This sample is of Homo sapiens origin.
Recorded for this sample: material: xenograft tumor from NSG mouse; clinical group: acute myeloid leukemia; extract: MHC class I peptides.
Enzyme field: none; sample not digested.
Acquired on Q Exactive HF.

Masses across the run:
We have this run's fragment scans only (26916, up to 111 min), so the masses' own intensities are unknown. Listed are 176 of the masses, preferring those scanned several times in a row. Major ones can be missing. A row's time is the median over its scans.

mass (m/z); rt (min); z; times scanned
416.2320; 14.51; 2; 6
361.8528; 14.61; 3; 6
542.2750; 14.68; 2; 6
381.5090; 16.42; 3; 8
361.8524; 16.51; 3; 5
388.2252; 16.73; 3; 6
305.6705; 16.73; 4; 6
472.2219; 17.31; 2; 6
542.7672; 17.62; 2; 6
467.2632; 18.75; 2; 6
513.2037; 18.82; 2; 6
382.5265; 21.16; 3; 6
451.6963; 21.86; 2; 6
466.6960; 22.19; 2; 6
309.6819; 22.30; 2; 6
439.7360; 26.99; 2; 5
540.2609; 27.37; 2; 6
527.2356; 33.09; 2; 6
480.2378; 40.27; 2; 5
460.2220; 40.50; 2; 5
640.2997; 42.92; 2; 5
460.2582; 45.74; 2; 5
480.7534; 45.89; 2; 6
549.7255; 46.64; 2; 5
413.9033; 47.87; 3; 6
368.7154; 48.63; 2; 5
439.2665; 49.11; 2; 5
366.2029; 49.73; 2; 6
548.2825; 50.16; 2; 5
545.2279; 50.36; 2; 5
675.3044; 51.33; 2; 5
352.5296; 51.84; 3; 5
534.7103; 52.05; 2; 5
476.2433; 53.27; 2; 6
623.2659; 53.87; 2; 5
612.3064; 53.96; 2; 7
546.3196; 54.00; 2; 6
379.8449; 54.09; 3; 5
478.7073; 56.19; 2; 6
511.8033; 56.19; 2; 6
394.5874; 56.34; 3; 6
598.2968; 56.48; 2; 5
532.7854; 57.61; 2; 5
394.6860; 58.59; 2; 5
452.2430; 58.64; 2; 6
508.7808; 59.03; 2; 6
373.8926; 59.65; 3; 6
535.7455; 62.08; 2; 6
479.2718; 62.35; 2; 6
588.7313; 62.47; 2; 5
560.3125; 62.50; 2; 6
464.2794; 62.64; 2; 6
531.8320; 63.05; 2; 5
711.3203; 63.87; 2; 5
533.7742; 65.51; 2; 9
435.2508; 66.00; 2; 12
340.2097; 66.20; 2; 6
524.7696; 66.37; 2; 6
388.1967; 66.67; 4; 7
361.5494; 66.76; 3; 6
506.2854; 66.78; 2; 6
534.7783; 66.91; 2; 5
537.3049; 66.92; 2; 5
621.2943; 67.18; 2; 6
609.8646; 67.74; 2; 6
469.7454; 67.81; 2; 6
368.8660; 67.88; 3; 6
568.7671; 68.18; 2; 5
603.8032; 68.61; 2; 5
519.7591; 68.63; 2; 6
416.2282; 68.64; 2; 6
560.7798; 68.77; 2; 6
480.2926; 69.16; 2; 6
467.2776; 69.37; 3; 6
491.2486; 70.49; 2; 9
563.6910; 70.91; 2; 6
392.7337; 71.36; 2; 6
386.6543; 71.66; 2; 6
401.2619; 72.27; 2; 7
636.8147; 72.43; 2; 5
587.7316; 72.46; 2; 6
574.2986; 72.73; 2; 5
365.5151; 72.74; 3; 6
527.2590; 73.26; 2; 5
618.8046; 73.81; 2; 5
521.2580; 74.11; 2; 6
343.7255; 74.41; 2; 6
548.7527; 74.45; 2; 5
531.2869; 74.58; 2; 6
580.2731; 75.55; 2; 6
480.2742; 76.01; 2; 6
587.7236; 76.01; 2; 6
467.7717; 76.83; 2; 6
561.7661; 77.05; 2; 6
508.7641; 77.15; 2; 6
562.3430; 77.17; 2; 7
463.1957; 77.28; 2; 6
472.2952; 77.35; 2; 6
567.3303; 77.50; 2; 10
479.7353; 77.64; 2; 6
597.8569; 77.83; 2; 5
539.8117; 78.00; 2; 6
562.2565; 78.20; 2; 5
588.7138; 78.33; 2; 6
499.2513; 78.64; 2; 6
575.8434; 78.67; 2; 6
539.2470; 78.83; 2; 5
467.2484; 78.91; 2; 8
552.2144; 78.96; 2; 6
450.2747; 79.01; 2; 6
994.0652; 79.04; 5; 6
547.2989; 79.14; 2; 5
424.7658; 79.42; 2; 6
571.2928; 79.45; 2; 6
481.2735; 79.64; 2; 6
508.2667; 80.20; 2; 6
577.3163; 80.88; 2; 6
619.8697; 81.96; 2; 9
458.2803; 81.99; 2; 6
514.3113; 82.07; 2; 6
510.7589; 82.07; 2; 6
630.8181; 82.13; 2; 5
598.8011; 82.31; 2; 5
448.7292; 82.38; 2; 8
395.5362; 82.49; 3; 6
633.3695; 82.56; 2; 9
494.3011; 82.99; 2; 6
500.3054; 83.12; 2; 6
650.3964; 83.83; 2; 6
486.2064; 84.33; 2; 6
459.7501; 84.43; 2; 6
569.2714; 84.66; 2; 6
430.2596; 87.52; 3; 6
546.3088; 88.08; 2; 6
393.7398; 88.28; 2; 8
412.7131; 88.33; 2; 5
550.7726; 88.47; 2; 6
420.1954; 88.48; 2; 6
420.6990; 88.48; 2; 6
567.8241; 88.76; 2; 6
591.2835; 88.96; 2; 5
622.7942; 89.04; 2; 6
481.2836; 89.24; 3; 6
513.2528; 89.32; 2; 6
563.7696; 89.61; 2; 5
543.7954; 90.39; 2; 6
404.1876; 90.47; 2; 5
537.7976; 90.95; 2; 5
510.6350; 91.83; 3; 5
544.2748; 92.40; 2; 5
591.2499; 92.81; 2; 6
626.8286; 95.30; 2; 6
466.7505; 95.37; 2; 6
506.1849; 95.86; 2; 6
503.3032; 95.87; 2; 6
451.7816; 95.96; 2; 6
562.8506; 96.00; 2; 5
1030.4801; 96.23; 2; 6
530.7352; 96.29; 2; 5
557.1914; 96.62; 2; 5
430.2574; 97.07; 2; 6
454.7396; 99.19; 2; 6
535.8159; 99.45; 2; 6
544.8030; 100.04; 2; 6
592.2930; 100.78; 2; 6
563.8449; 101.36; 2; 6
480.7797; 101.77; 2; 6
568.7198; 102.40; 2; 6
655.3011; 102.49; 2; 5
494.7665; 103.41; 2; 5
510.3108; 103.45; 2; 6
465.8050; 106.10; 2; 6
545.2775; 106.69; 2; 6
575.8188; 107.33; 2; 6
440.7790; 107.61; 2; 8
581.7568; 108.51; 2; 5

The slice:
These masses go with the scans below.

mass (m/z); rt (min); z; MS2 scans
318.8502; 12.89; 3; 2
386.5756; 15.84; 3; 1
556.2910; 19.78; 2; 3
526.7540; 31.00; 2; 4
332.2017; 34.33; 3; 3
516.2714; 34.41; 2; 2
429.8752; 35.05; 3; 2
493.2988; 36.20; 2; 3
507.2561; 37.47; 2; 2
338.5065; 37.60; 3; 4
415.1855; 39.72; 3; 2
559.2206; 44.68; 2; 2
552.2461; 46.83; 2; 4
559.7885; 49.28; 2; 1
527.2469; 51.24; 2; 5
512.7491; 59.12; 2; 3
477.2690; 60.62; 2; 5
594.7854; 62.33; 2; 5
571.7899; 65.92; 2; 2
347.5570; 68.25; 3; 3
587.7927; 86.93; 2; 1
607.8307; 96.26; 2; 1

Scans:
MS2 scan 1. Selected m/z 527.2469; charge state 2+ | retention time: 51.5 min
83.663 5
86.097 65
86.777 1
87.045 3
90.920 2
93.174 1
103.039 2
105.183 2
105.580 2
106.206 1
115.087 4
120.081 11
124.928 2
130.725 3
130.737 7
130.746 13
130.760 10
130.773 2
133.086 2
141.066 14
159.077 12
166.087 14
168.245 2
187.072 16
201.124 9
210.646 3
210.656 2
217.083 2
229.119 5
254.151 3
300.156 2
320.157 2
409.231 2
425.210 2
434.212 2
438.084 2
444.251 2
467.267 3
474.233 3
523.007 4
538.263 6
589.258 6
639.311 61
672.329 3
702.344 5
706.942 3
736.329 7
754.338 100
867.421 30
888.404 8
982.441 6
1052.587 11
Leading candidate: ADIDTRSEF
Confidence: 99%
Next best: none
Fragment ions:
ion	m/z
y1	166.087
y4	538.263
y5	639.311
y5²⁺	320.157
y6	754.338
y7	867.421
y7²⁺	434.212
y8	982.441
b2	187.072
b3	300.156
b6	672.329
b8	888.404
y6-H2O	736.329
y7-H2O²⁺	425.210
a2	159.077
internal-DI-CO	201.124
internal-DT	217.083
internal-DI	229.119
internal-TRSE	474.233
imm. L/I	86.097
imm. F	120.081

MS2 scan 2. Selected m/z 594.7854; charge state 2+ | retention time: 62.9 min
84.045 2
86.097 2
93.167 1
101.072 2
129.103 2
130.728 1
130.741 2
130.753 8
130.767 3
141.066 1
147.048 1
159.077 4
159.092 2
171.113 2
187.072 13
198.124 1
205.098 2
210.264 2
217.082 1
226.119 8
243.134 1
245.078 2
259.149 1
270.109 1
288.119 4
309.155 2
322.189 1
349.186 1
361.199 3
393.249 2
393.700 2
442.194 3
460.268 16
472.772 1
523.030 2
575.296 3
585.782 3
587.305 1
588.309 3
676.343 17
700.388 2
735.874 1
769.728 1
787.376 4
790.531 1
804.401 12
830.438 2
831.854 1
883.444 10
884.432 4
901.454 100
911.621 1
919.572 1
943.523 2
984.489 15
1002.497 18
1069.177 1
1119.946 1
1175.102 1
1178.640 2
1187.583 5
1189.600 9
Leading candidate: GETPQTDVRW
Confidence: 99%
Next best: none
Fragment ions:
ion	m/z
y1	205.098
y2	361.199
y3	460.268
y4	575.296
y5	676.343
y6	804.401
y7	901.454
y8	1002.497
b2	187.072
b3	288.119
y6-NH3	787.376
y6-H2O²⁺	393.700
y7-H2O	883.444
y7-NH3	884.432
b3-H2O	270.109
a2	159.077
precursor-H2O²⁺	585.782
internal-PQ-CO	198.124
internal-TD	217.082
internal-PQ	226.119
internal-PQTD	442.194
imm. E-H2O	84.045
imm. Q	101.072
imm. W	159.092

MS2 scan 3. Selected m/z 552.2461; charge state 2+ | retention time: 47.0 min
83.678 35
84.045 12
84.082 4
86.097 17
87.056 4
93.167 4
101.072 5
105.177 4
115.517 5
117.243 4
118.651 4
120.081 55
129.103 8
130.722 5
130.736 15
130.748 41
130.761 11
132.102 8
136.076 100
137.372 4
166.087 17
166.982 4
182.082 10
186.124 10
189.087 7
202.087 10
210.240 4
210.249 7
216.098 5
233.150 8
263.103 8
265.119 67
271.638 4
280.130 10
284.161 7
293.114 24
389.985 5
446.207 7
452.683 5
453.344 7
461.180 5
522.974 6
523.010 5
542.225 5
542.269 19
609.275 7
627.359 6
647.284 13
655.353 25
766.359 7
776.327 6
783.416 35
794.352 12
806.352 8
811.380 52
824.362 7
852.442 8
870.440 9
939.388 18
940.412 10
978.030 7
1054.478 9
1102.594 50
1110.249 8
Leading candidate: YEGKMSQNF
Confidence: 99%
Next best: none
Fragment ions:
ion	m/z
y1	166.087
y2	280.130
y7	811.380
b2	293.114
b5	609.275
b7	824.362
y2-NH3	263.103
y7-NH3	794.352
b7-H2O	806.352
a2	265.119
internal-GK	186.124
internal-SQ	216.098
internal-EGKM	446.207
internal-MSQN	461.180
imm. E-H2O	84.045
imm. K-NH3	84.082
imm. N	87.056
imm. Q	101.072
imm. F	120.081
imm. Y	136.076
Probable co-eluting peptide: REQQLQSTL [z=2] - y1 132.102, y2 233.150, b4 542.269, b5 655.353, b6 783.416, b7 870.440

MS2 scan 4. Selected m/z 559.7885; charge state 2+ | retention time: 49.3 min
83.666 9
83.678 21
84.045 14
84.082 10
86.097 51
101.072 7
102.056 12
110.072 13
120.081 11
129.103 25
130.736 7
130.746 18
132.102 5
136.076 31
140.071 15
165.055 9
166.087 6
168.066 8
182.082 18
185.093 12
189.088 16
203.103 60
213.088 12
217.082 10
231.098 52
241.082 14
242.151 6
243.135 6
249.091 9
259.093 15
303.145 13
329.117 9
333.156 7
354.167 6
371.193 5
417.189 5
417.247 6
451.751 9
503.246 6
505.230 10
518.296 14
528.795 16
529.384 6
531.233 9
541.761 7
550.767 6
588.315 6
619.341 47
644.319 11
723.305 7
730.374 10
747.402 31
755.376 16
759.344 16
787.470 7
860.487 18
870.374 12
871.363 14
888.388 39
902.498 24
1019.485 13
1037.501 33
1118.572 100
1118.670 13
Leading candidate: EELQTTREL
Confidence: 99%
Next best: none
Fragment ions:
ion	m/z
y1	132.102
y3	417.247
y4	518.296
y5	619.341
y6	747.402
y7	860.487
b2	259.093
y2-H2O	243.135
y6-NH3	730.374
b2-H2O	241.082
b3-H2O	354.167
a1	102.056
a2	231.098
precursor	1118.572
internal-ELQ	371.193
imm. E-H2O	84.045
imm. L/I	86.097
imm. Q	101.072

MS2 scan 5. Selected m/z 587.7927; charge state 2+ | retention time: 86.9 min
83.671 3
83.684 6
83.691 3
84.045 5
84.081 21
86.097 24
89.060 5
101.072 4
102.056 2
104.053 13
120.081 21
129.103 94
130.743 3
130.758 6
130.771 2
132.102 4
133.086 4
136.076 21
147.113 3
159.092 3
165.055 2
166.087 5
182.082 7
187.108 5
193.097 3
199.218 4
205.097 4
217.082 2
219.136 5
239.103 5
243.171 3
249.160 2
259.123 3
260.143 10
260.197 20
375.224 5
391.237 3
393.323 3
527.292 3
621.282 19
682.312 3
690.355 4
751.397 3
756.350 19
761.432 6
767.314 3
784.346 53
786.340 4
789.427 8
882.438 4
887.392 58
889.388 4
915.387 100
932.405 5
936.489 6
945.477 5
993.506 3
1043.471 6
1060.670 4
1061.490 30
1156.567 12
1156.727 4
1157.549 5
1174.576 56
Leading candidate: REMFGYMKL
Confidence: 98%
Next best: none
Fragment ions:
ion	m/z
y1	132.102
y2	260.197
y3	391.237
b5	621.282
b6	784.346
b7	915.387
y2-NH3	243.171
b6-NH3	767.314
a6	756.350
a7	887.392
precursor	1174.576
imm. E-H2O	84.045
imm. K-NH3	84.081
imm. L/I	86.097
imm. E	102.056
imm. M	104.053
imm. F	120.081
imm. Y	136.076

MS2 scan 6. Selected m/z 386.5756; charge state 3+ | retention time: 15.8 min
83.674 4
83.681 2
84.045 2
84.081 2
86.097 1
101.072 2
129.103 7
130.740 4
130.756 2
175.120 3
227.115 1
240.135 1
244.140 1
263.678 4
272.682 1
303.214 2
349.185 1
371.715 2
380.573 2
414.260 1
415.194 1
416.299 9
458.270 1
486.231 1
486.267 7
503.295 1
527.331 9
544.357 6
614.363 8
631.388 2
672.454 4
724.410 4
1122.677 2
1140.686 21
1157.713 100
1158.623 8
Leading candidate: SRIEKQLKR
Confidence: 99%
Next best: none
Fragment ions:
ion	m/z
y1	175.120
y2	303.214
y3	416.299
y4	544.357
y4²⁺	272.682
y5	672.454
b2	244.140
b4	486.267
b5	614.363
b6²⁺	371.715
y4-NH3	527.331
b2-NH3	227.115
b6-H2O	724.410
a4	458.270
precursor-H2O³⁺	380.573
precursor	1157.713
imm. E-H2O	84.045
imm. K-NH3	84.081
imm. L/I	86.097
imm. Q	101.072

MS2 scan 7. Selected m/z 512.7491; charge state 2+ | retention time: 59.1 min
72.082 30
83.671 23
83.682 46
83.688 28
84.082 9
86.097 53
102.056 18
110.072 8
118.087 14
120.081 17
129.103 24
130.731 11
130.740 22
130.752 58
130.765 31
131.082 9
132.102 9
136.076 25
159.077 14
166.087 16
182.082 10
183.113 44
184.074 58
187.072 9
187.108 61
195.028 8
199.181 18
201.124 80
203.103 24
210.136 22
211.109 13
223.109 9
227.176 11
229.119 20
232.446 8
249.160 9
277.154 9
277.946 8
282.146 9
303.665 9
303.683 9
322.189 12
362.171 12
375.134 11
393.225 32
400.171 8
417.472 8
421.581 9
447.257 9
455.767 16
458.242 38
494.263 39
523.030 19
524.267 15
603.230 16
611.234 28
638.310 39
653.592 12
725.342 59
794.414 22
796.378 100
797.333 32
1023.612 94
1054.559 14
Leading candidate: EVASNMARF
Confidence: 99%
Next best: none
Fragment ions:
ion	m/z
y1	166.087
y2	322.189
y3	393.225
y4	524.267
y5	638.310
y6	725.342
y7	796.378
b2	229.119
b2-H2O	211.109
b3-H2O	282.146
a1	102.056
a2	201.124
imm. V	72.082
imm. F	120.081

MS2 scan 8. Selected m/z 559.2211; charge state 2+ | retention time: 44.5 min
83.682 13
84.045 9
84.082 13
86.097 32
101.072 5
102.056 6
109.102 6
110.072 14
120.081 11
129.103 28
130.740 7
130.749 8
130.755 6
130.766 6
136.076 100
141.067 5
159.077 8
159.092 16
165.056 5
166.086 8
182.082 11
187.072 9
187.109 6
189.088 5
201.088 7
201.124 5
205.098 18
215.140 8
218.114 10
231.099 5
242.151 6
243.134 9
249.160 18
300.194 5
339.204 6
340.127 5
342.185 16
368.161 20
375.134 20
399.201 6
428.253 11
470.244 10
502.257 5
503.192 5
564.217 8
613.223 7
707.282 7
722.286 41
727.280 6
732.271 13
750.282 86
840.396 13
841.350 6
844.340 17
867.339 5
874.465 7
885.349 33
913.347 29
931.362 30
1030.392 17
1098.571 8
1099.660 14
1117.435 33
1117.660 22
Leading candidate: GESHSDHYW
Confidence: 99%
Next best: none
Fragment ions:
ion	m/z
y1	205.098
y2	368.161
y5	707.282
y6	844.340
b2	187.072
b6	613.223
b7	750.282
b8	913.347
b7-H2O	732.271
a2	159.077
a7	722.286
a8	885.349
precursor	1117.435
internal-HSD	340.127
internal-SDHY	503.192
imm. E-H2O	84.045
imm. E	102.056
imm. H	110.072
imm. Y	136.076
imm. W	159.092

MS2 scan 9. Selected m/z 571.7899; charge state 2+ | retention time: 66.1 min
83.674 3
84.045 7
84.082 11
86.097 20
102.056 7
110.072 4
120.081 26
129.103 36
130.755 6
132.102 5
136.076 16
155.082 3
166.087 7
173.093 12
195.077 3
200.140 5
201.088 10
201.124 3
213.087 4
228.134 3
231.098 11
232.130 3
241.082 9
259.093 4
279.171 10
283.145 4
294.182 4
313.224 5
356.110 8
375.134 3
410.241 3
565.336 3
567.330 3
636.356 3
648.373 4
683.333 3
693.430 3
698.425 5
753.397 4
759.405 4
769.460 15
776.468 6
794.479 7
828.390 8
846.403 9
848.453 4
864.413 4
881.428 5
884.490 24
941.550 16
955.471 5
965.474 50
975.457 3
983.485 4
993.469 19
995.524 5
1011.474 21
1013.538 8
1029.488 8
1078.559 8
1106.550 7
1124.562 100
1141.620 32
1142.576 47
Leading candidate: EEDAKKYFL
Confidence: 99%
Next best: none
Fragment ions:
ion	m/z
y1	132.102
y2	279.171
y5	698.425
y6	769.460
y7	884.490
y8	1013.538
b2	259.093
b7	864.413
b8	1011.474
y8-H2O	995.524
b2-H2O	241.082
b3-H2O	356.110
b6-H2O	683.333
b7-H2O	846.403
b8-H2O	993.469
a1	102.056
a2	231.098
a8	983.485
precursor	1142.576
internal-KKYF	567.330
imm. E-H2O	84.045
imm. K-NH3	84.082
imm. L/I	86.097
imm. F	120.081
imm. Y	136.076

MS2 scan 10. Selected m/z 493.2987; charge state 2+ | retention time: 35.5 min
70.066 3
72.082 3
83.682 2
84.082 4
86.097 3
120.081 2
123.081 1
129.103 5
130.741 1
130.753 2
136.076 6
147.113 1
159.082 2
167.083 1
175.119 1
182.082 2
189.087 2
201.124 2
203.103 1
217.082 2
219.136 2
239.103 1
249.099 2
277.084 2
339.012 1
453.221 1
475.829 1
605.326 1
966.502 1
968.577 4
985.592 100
Leading candidate: SRAGVILNR
Confidence: 60%
Next best: none
Fragment ions:
ion	m/z
y1	175.119
precursor	985.592
imm. V	72.082
imm. L/I	86.097

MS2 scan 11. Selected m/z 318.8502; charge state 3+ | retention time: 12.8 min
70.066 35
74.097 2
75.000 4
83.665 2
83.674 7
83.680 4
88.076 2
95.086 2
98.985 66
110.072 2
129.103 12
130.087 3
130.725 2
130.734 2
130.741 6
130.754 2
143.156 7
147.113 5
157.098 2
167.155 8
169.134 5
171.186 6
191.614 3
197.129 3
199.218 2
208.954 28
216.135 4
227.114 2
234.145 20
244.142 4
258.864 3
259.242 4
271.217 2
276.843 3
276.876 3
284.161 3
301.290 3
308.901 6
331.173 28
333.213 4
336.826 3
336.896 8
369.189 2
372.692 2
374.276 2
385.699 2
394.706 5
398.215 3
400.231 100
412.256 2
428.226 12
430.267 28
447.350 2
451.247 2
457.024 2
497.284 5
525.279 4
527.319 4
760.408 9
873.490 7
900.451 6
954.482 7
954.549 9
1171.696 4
Leading candidate: SRSPPPVSK
Confidence: 99%
Next best: none
Fragment ions:
ion	m/z
y1	147.113
y2	234.145
y3	333.213
y4	430.267
y5	527.319
b2	244.142
b3	331.173
b4	428.226
b5	525.279
y1-H2O	129.103
y1-NH3	130.087
y2-H2O	216.135
y4-H2O	412.256
b2-NH3	227.114
a4	400.231
a5	497.284
internal-PVS	284.161
imm. P	70.066

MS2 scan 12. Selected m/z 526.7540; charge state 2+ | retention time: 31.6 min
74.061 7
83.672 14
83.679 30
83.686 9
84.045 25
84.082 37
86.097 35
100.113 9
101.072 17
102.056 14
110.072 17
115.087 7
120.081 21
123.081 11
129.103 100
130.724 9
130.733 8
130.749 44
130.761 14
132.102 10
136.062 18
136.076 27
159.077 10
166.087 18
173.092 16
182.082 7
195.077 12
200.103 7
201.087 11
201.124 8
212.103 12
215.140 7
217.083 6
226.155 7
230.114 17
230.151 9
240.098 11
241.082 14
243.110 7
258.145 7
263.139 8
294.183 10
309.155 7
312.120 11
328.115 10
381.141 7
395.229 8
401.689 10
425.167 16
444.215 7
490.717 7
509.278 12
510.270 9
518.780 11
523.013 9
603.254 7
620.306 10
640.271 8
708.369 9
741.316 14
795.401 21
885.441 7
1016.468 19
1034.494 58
Leading candidate: QESAQNTKF
Confidence: 99%
Next best: none
Fragment ions:
ion	m/z
y1	166.087
y2	294.183
y3	395.229
y4	509.278
y6	708.369
y7	795.401
b8²⁺	444.215
y5-NH3	620.306
b2-H2O	240.098
b2-NH3	241.082
b3-NH3	328.115
b6-H2O	640.271
b7-H2O	741.316
a1	101.072
a2	230.114
imm. T	74.061
imm. E-H2O	84.045
imm. K-NH3	84.082
imm. E	102.056
imm. F	120.081

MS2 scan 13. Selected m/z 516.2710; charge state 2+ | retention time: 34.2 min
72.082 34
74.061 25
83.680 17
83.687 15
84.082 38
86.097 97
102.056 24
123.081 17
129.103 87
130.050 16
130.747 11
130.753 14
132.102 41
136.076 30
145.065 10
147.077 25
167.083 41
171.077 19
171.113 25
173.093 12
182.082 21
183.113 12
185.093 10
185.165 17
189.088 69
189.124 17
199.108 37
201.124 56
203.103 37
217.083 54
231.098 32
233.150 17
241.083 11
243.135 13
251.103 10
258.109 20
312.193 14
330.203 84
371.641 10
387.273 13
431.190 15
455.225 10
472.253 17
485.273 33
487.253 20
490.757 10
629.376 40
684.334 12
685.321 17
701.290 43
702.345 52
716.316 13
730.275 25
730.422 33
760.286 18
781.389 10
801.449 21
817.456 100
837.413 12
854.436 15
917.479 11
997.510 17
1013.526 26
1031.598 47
Leading candidate: TEKQSQPTL
Confidence: 99%
Next best: none
Fragment ions:
ion	m/z
y1	132.102
y2	233.150
y3	330.203
y7	801.449
b2	231.098
b4	487.253
b6	702.345
y3-H2O	312.193
b6-H2O	684.334
b6-NH3	685.321
b7-H2O	781.389
a1	74.061
a2	203.103
internal-KQSQ	472.253
imm. K-NH3	84.082
imm. L/I	86.097
imm. E	102.056

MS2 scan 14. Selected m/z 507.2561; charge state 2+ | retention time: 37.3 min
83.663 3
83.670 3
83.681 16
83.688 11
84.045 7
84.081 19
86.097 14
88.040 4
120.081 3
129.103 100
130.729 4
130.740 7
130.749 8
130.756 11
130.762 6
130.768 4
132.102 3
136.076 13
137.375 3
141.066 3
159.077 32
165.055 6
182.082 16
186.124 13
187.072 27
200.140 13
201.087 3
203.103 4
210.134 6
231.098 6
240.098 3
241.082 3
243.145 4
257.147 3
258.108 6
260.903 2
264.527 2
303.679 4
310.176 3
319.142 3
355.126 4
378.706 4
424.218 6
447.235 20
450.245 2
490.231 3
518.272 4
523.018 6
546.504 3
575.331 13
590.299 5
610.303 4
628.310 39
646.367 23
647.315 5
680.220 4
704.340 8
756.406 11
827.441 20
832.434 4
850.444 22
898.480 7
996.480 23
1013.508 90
Leading candidate: DAAKGFGGKY
Confidence: 99%
Next best: none
Fragment ions:
ion	m/z
y1	182.082
y2	310.176
y4	424.218
y6	628.310
y7	756.406
y7²⁺	378.706
y8	827.441
y9	898.480
b2	187.072
b3	258.108
b6	590.299
b7	647.315
b8	704.340
b9	832.434
b3-H2O	240.098
a1	88.040
a2	159.077
precursor	1013.508
internal-GGK	243.145
internal-GFGG	319.142
imm. K-NH3	84.081
imm. F	120.081
imm. Y	136.076

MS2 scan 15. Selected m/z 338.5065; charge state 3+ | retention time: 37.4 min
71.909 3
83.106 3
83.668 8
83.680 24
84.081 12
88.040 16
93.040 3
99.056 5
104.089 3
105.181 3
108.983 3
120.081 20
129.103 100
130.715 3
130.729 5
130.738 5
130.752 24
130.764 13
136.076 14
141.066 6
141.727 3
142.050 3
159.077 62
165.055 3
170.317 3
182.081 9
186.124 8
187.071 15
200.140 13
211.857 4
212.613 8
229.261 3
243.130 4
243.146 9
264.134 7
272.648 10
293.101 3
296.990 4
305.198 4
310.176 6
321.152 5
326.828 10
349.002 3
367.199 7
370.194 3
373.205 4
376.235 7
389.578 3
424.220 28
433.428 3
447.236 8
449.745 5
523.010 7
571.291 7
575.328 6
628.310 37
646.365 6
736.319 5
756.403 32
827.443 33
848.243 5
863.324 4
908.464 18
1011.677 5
The same neutral mass as scan 14, in a different charge state and at about the same time. Shared peaks include that scan's b2, y1, y2, y4, y6, y7 and y8.
Leading candidate: DAAKGFGGKY
Confidence: 99%
Next best: none
Fragment ions:
ion	m/z
y1	182.081
y2	310.176
y3	367.199
y4	424.220
y4²⁺	212.613
y5	571.291
y6	628.310
y7	756.403
y8	827.443
y9²⁺	449.745
b2	187.071
y7-NH3²⁺	370.194
a1	88.040
a2	159.077
internal-KG	186.124
internal-AK	200.140
internal-GGK	243.146
imm. K-NH3	84.081
imm. F	120.081
imm. Y	136.076

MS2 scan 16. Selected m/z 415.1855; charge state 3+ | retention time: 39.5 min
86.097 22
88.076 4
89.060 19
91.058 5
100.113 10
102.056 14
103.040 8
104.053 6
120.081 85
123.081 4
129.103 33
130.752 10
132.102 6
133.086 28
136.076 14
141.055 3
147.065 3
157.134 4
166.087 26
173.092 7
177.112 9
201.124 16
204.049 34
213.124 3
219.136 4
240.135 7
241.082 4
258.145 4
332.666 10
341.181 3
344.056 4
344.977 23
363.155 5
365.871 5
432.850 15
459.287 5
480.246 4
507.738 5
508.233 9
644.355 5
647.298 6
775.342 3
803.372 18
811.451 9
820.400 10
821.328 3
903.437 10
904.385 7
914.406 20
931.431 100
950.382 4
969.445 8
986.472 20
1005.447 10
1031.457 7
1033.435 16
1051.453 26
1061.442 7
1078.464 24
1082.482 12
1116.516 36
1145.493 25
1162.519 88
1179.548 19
Leading candidate: KEEEMRQM[+15.9949]F
Confidence: 90%
Next best: none
Fragment ions:
ion	m/z
y1	166.087
b2	258.145
b6	803.372
b7	931.431
b8	1078.464
y8-CH4SO	1051.453
b2-H2O	240.135
b7-NH3	914.406
b8-NH3	1061.442
a7	903.437
imm. E	102.056
imm. M	104.053
imm. F	120.081

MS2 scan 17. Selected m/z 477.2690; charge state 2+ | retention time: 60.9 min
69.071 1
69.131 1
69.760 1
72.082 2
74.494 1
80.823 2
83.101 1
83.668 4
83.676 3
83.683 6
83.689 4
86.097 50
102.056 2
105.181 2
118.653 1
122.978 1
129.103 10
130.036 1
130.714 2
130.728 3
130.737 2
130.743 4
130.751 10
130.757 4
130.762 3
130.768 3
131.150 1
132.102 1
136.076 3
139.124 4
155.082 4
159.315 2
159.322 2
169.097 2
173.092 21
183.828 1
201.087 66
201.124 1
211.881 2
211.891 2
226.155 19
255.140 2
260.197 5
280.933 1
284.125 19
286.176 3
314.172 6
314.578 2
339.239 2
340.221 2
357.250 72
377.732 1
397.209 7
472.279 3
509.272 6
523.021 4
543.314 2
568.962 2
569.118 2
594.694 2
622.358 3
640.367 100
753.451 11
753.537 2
Leading candidate: AEIPADPKL
Confidence: 99%
Next best: none
Fragment ions:
ion	m/z
y1	132.102
y2	260.197
y3	357.250
y4	472.279
y5	543.314
y6	640.367
y7	753.451
b2	201.087
b3	314.172
y3-H2O	339.239
y3-NH3	340.221
y6-H2O	622.358
a2	173.092
a3	286.176
internal-PA	169.097
internal-PK	226.155
internal-PAD	284.125
internal-IPAD	397.209
internal-PADPK	509.272
imm. L/I	86.097
imm. E	102.056

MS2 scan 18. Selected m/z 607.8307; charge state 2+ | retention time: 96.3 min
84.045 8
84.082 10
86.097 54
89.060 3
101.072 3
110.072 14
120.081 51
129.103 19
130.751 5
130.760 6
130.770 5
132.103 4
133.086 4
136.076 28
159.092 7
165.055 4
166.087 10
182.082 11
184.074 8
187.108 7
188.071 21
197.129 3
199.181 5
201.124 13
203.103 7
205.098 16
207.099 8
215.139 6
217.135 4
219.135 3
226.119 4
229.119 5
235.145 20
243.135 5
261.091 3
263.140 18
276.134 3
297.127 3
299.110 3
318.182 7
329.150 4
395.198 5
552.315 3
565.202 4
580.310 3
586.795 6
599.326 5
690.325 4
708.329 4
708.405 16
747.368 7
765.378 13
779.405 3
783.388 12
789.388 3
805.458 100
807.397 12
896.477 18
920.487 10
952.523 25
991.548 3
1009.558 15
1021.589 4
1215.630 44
Leading candidate: YVFPGVTRLY
Confidence: 99%
Next best: none
Fragment ions:
ion	m/z
y1	182.082
y4	552.315
y6	708.405
y7	805.458
y8	952.523
b2	263.140
a2	235.145
precursor-NH3²⁺	599.326
internal-VT	201.124
imm. L/I	86.097
imm. F	120.081
imm. Y	136.076

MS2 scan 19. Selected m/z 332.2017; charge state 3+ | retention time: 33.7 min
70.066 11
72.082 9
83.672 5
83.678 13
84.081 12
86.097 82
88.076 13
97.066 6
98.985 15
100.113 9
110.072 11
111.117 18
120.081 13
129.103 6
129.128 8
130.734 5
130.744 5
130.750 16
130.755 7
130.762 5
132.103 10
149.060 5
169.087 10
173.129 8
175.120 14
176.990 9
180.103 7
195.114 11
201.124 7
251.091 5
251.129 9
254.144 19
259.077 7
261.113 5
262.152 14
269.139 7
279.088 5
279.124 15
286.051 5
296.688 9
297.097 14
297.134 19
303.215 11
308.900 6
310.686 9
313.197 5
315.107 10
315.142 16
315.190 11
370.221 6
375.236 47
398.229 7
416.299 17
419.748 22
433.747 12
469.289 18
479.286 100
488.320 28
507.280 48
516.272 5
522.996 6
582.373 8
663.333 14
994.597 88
Leading candidate: GRVGHLLSR
Confidence: 98%
Next best: none
Fragment ions:
ion	m/z
y1	175.120
y2	262.152
y3	375.236
y4	488.320
y8²⁺	469.289
b3	313.197
b4	370.221
b5	507.280
b5²⁺	254.144
b6²⁺	310.686
a5	479.286
precursor	994.597
imm. V	72.082
imm. L/I	86.097
imm. H	110.072

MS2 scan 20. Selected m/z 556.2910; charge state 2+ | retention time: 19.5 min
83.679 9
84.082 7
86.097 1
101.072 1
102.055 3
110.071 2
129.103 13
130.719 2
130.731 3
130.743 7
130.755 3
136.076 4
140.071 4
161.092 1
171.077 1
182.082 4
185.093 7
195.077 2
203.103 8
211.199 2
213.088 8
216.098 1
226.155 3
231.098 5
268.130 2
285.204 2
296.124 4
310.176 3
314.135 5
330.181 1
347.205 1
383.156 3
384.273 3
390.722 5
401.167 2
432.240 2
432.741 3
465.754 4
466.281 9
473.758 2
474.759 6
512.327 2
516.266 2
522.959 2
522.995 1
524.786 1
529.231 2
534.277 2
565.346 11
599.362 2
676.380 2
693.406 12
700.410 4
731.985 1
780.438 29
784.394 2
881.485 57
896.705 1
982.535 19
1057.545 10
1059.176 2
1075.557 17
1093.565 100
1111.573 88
Leading candidate: ETTSQVRKY
Confidence: 99%
Next best: none
Fragment ions:
ion	m/z
y1	182.082
y2	310.176
y3	466.281
y4	565.346
y5	693.406
y5²⁺	347.205
y6	780.438
y6²⁺	390.722
y7	881.485
y8	982.535
b2	231.098
b8²⁺	465.754
y5-NH3	676.380
y7-H2O²⁺	432.240
b2-H2O	213.088
b3-H2O	314.135
b4-H2O	401.167
b5-H2O	529.231
b7-H2O	784.394
a1	102.055
a2	203.103
precursor	1111.573
internal-VRK	384.273
internal-QVRK	512.327
imm. K-NH3	84.082
imm. Q	101.072
imm. Y	136.076

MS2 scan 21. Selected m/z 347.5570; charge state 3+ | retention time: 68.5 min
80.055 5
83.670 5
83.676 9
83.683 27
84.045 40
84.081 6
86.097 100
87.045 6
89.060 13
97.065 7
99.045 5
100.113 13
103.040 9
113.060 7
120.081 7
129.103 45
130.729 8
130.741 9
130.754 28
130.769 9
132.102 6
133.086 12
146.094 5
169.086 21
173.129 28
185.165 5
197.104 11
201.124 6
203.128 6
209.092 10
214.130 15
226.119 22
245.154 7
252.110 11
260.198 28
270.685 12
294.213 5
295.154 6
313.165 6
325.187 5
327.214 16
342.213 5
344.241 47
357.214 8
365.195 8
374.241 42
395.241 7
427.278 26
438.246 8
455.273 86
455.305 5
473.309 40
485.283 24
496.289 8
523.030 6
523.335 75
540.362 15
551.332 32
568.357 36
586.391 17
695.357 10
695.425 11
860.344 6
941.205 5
Leading candidate: GRLQLVNKL
Confidence: 99%
Next best: none
Fragment ions:
ion	m/z
y1	132.102
y2	260.198
y3	374.241
y4	473.309
y5	586.391
b2	214.130
b3	327.214
b4	455.273
b5	568.357
y3-NH3	357.214
b2-NH3	197.104
b4-NH3	438.246
b5-NH3	551.332
a4	427.278
a5	540.362
internal-VNK	342.213
imm. Q-NH3	84.045
imm. K-NH3	84.081
imm. L/I	86.097

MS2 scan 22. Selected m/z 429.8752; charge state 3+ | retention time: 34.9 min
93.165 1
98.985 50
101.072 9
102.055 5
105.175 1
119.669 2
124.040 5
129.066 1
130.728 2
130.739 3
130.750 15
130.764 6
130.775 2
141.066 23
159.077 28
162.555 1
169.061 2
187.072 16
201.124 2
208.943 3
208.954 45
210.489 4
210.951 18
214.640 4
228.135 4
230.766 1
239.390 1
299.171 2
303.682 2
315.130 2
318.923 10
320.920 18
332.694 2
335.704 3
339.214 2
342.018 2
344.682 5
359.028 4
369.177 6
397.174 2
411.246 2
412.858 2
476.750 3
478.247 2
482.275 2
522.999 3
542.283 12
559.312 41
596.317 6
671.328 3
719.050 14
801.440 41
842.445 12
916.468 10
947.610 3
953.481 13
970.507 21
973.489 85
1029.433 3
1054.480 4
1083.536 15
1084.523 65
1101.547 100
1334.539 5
Leading candidate: GEQGDIEPRRM
Confidence: 99%
Next best: none
Fragment ions:
ion	m/z
y4	559.312
y5²⁺	344.682
y6	801.440
y7	916.468
y8	973.489
y9	1101.547
b2	187.072
b3	315.130
y4-NH3	542.283
y5-NH3	671.328
y8-H2O²⁺	478.247
y9-H2O	1083.536
y9-NH3	1084.523
b2-H2O	169.061
a2	159.077
imm. Q	101.072
imm. E	102.055

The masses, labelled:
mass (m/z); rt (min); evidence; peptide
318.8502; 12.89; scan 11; SRSPPPVSK
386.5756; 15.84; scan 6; SRIEKQLKR
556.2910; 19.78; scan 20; ETTSQVRKY
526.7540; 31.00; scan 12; QESAQNTKF
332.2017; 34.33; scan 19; GRVGHLLSR
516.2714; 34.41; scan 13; TEKQSQPTL
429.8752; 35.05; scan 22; GEQGDIEPRRM
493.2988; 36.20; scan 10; SRAGVILNR (uncertain)
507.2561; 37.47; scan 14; DAAKGFGGKY
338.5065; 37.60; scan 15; DAAKGFGGKY
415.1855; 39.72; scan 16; KEEEMRQM[+15.9949]F
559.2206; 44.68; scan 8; GESHSDHYW
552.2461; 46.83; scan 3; YEGKMSQNF
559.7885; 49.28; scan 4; EELQTTREL
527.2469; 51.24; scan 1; ADIDTRSEF
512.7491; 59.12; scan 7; EVASNMARF
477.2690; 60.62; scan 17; AEIPADPKL
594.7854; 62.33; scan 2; GETPQTDVRW
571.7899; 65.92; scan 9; EEDAKKYFL
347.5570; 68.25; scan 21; GRLQLVNKL
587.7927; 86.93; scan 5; REMFGYMKL
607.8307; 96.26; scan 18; YVFPGVTRLY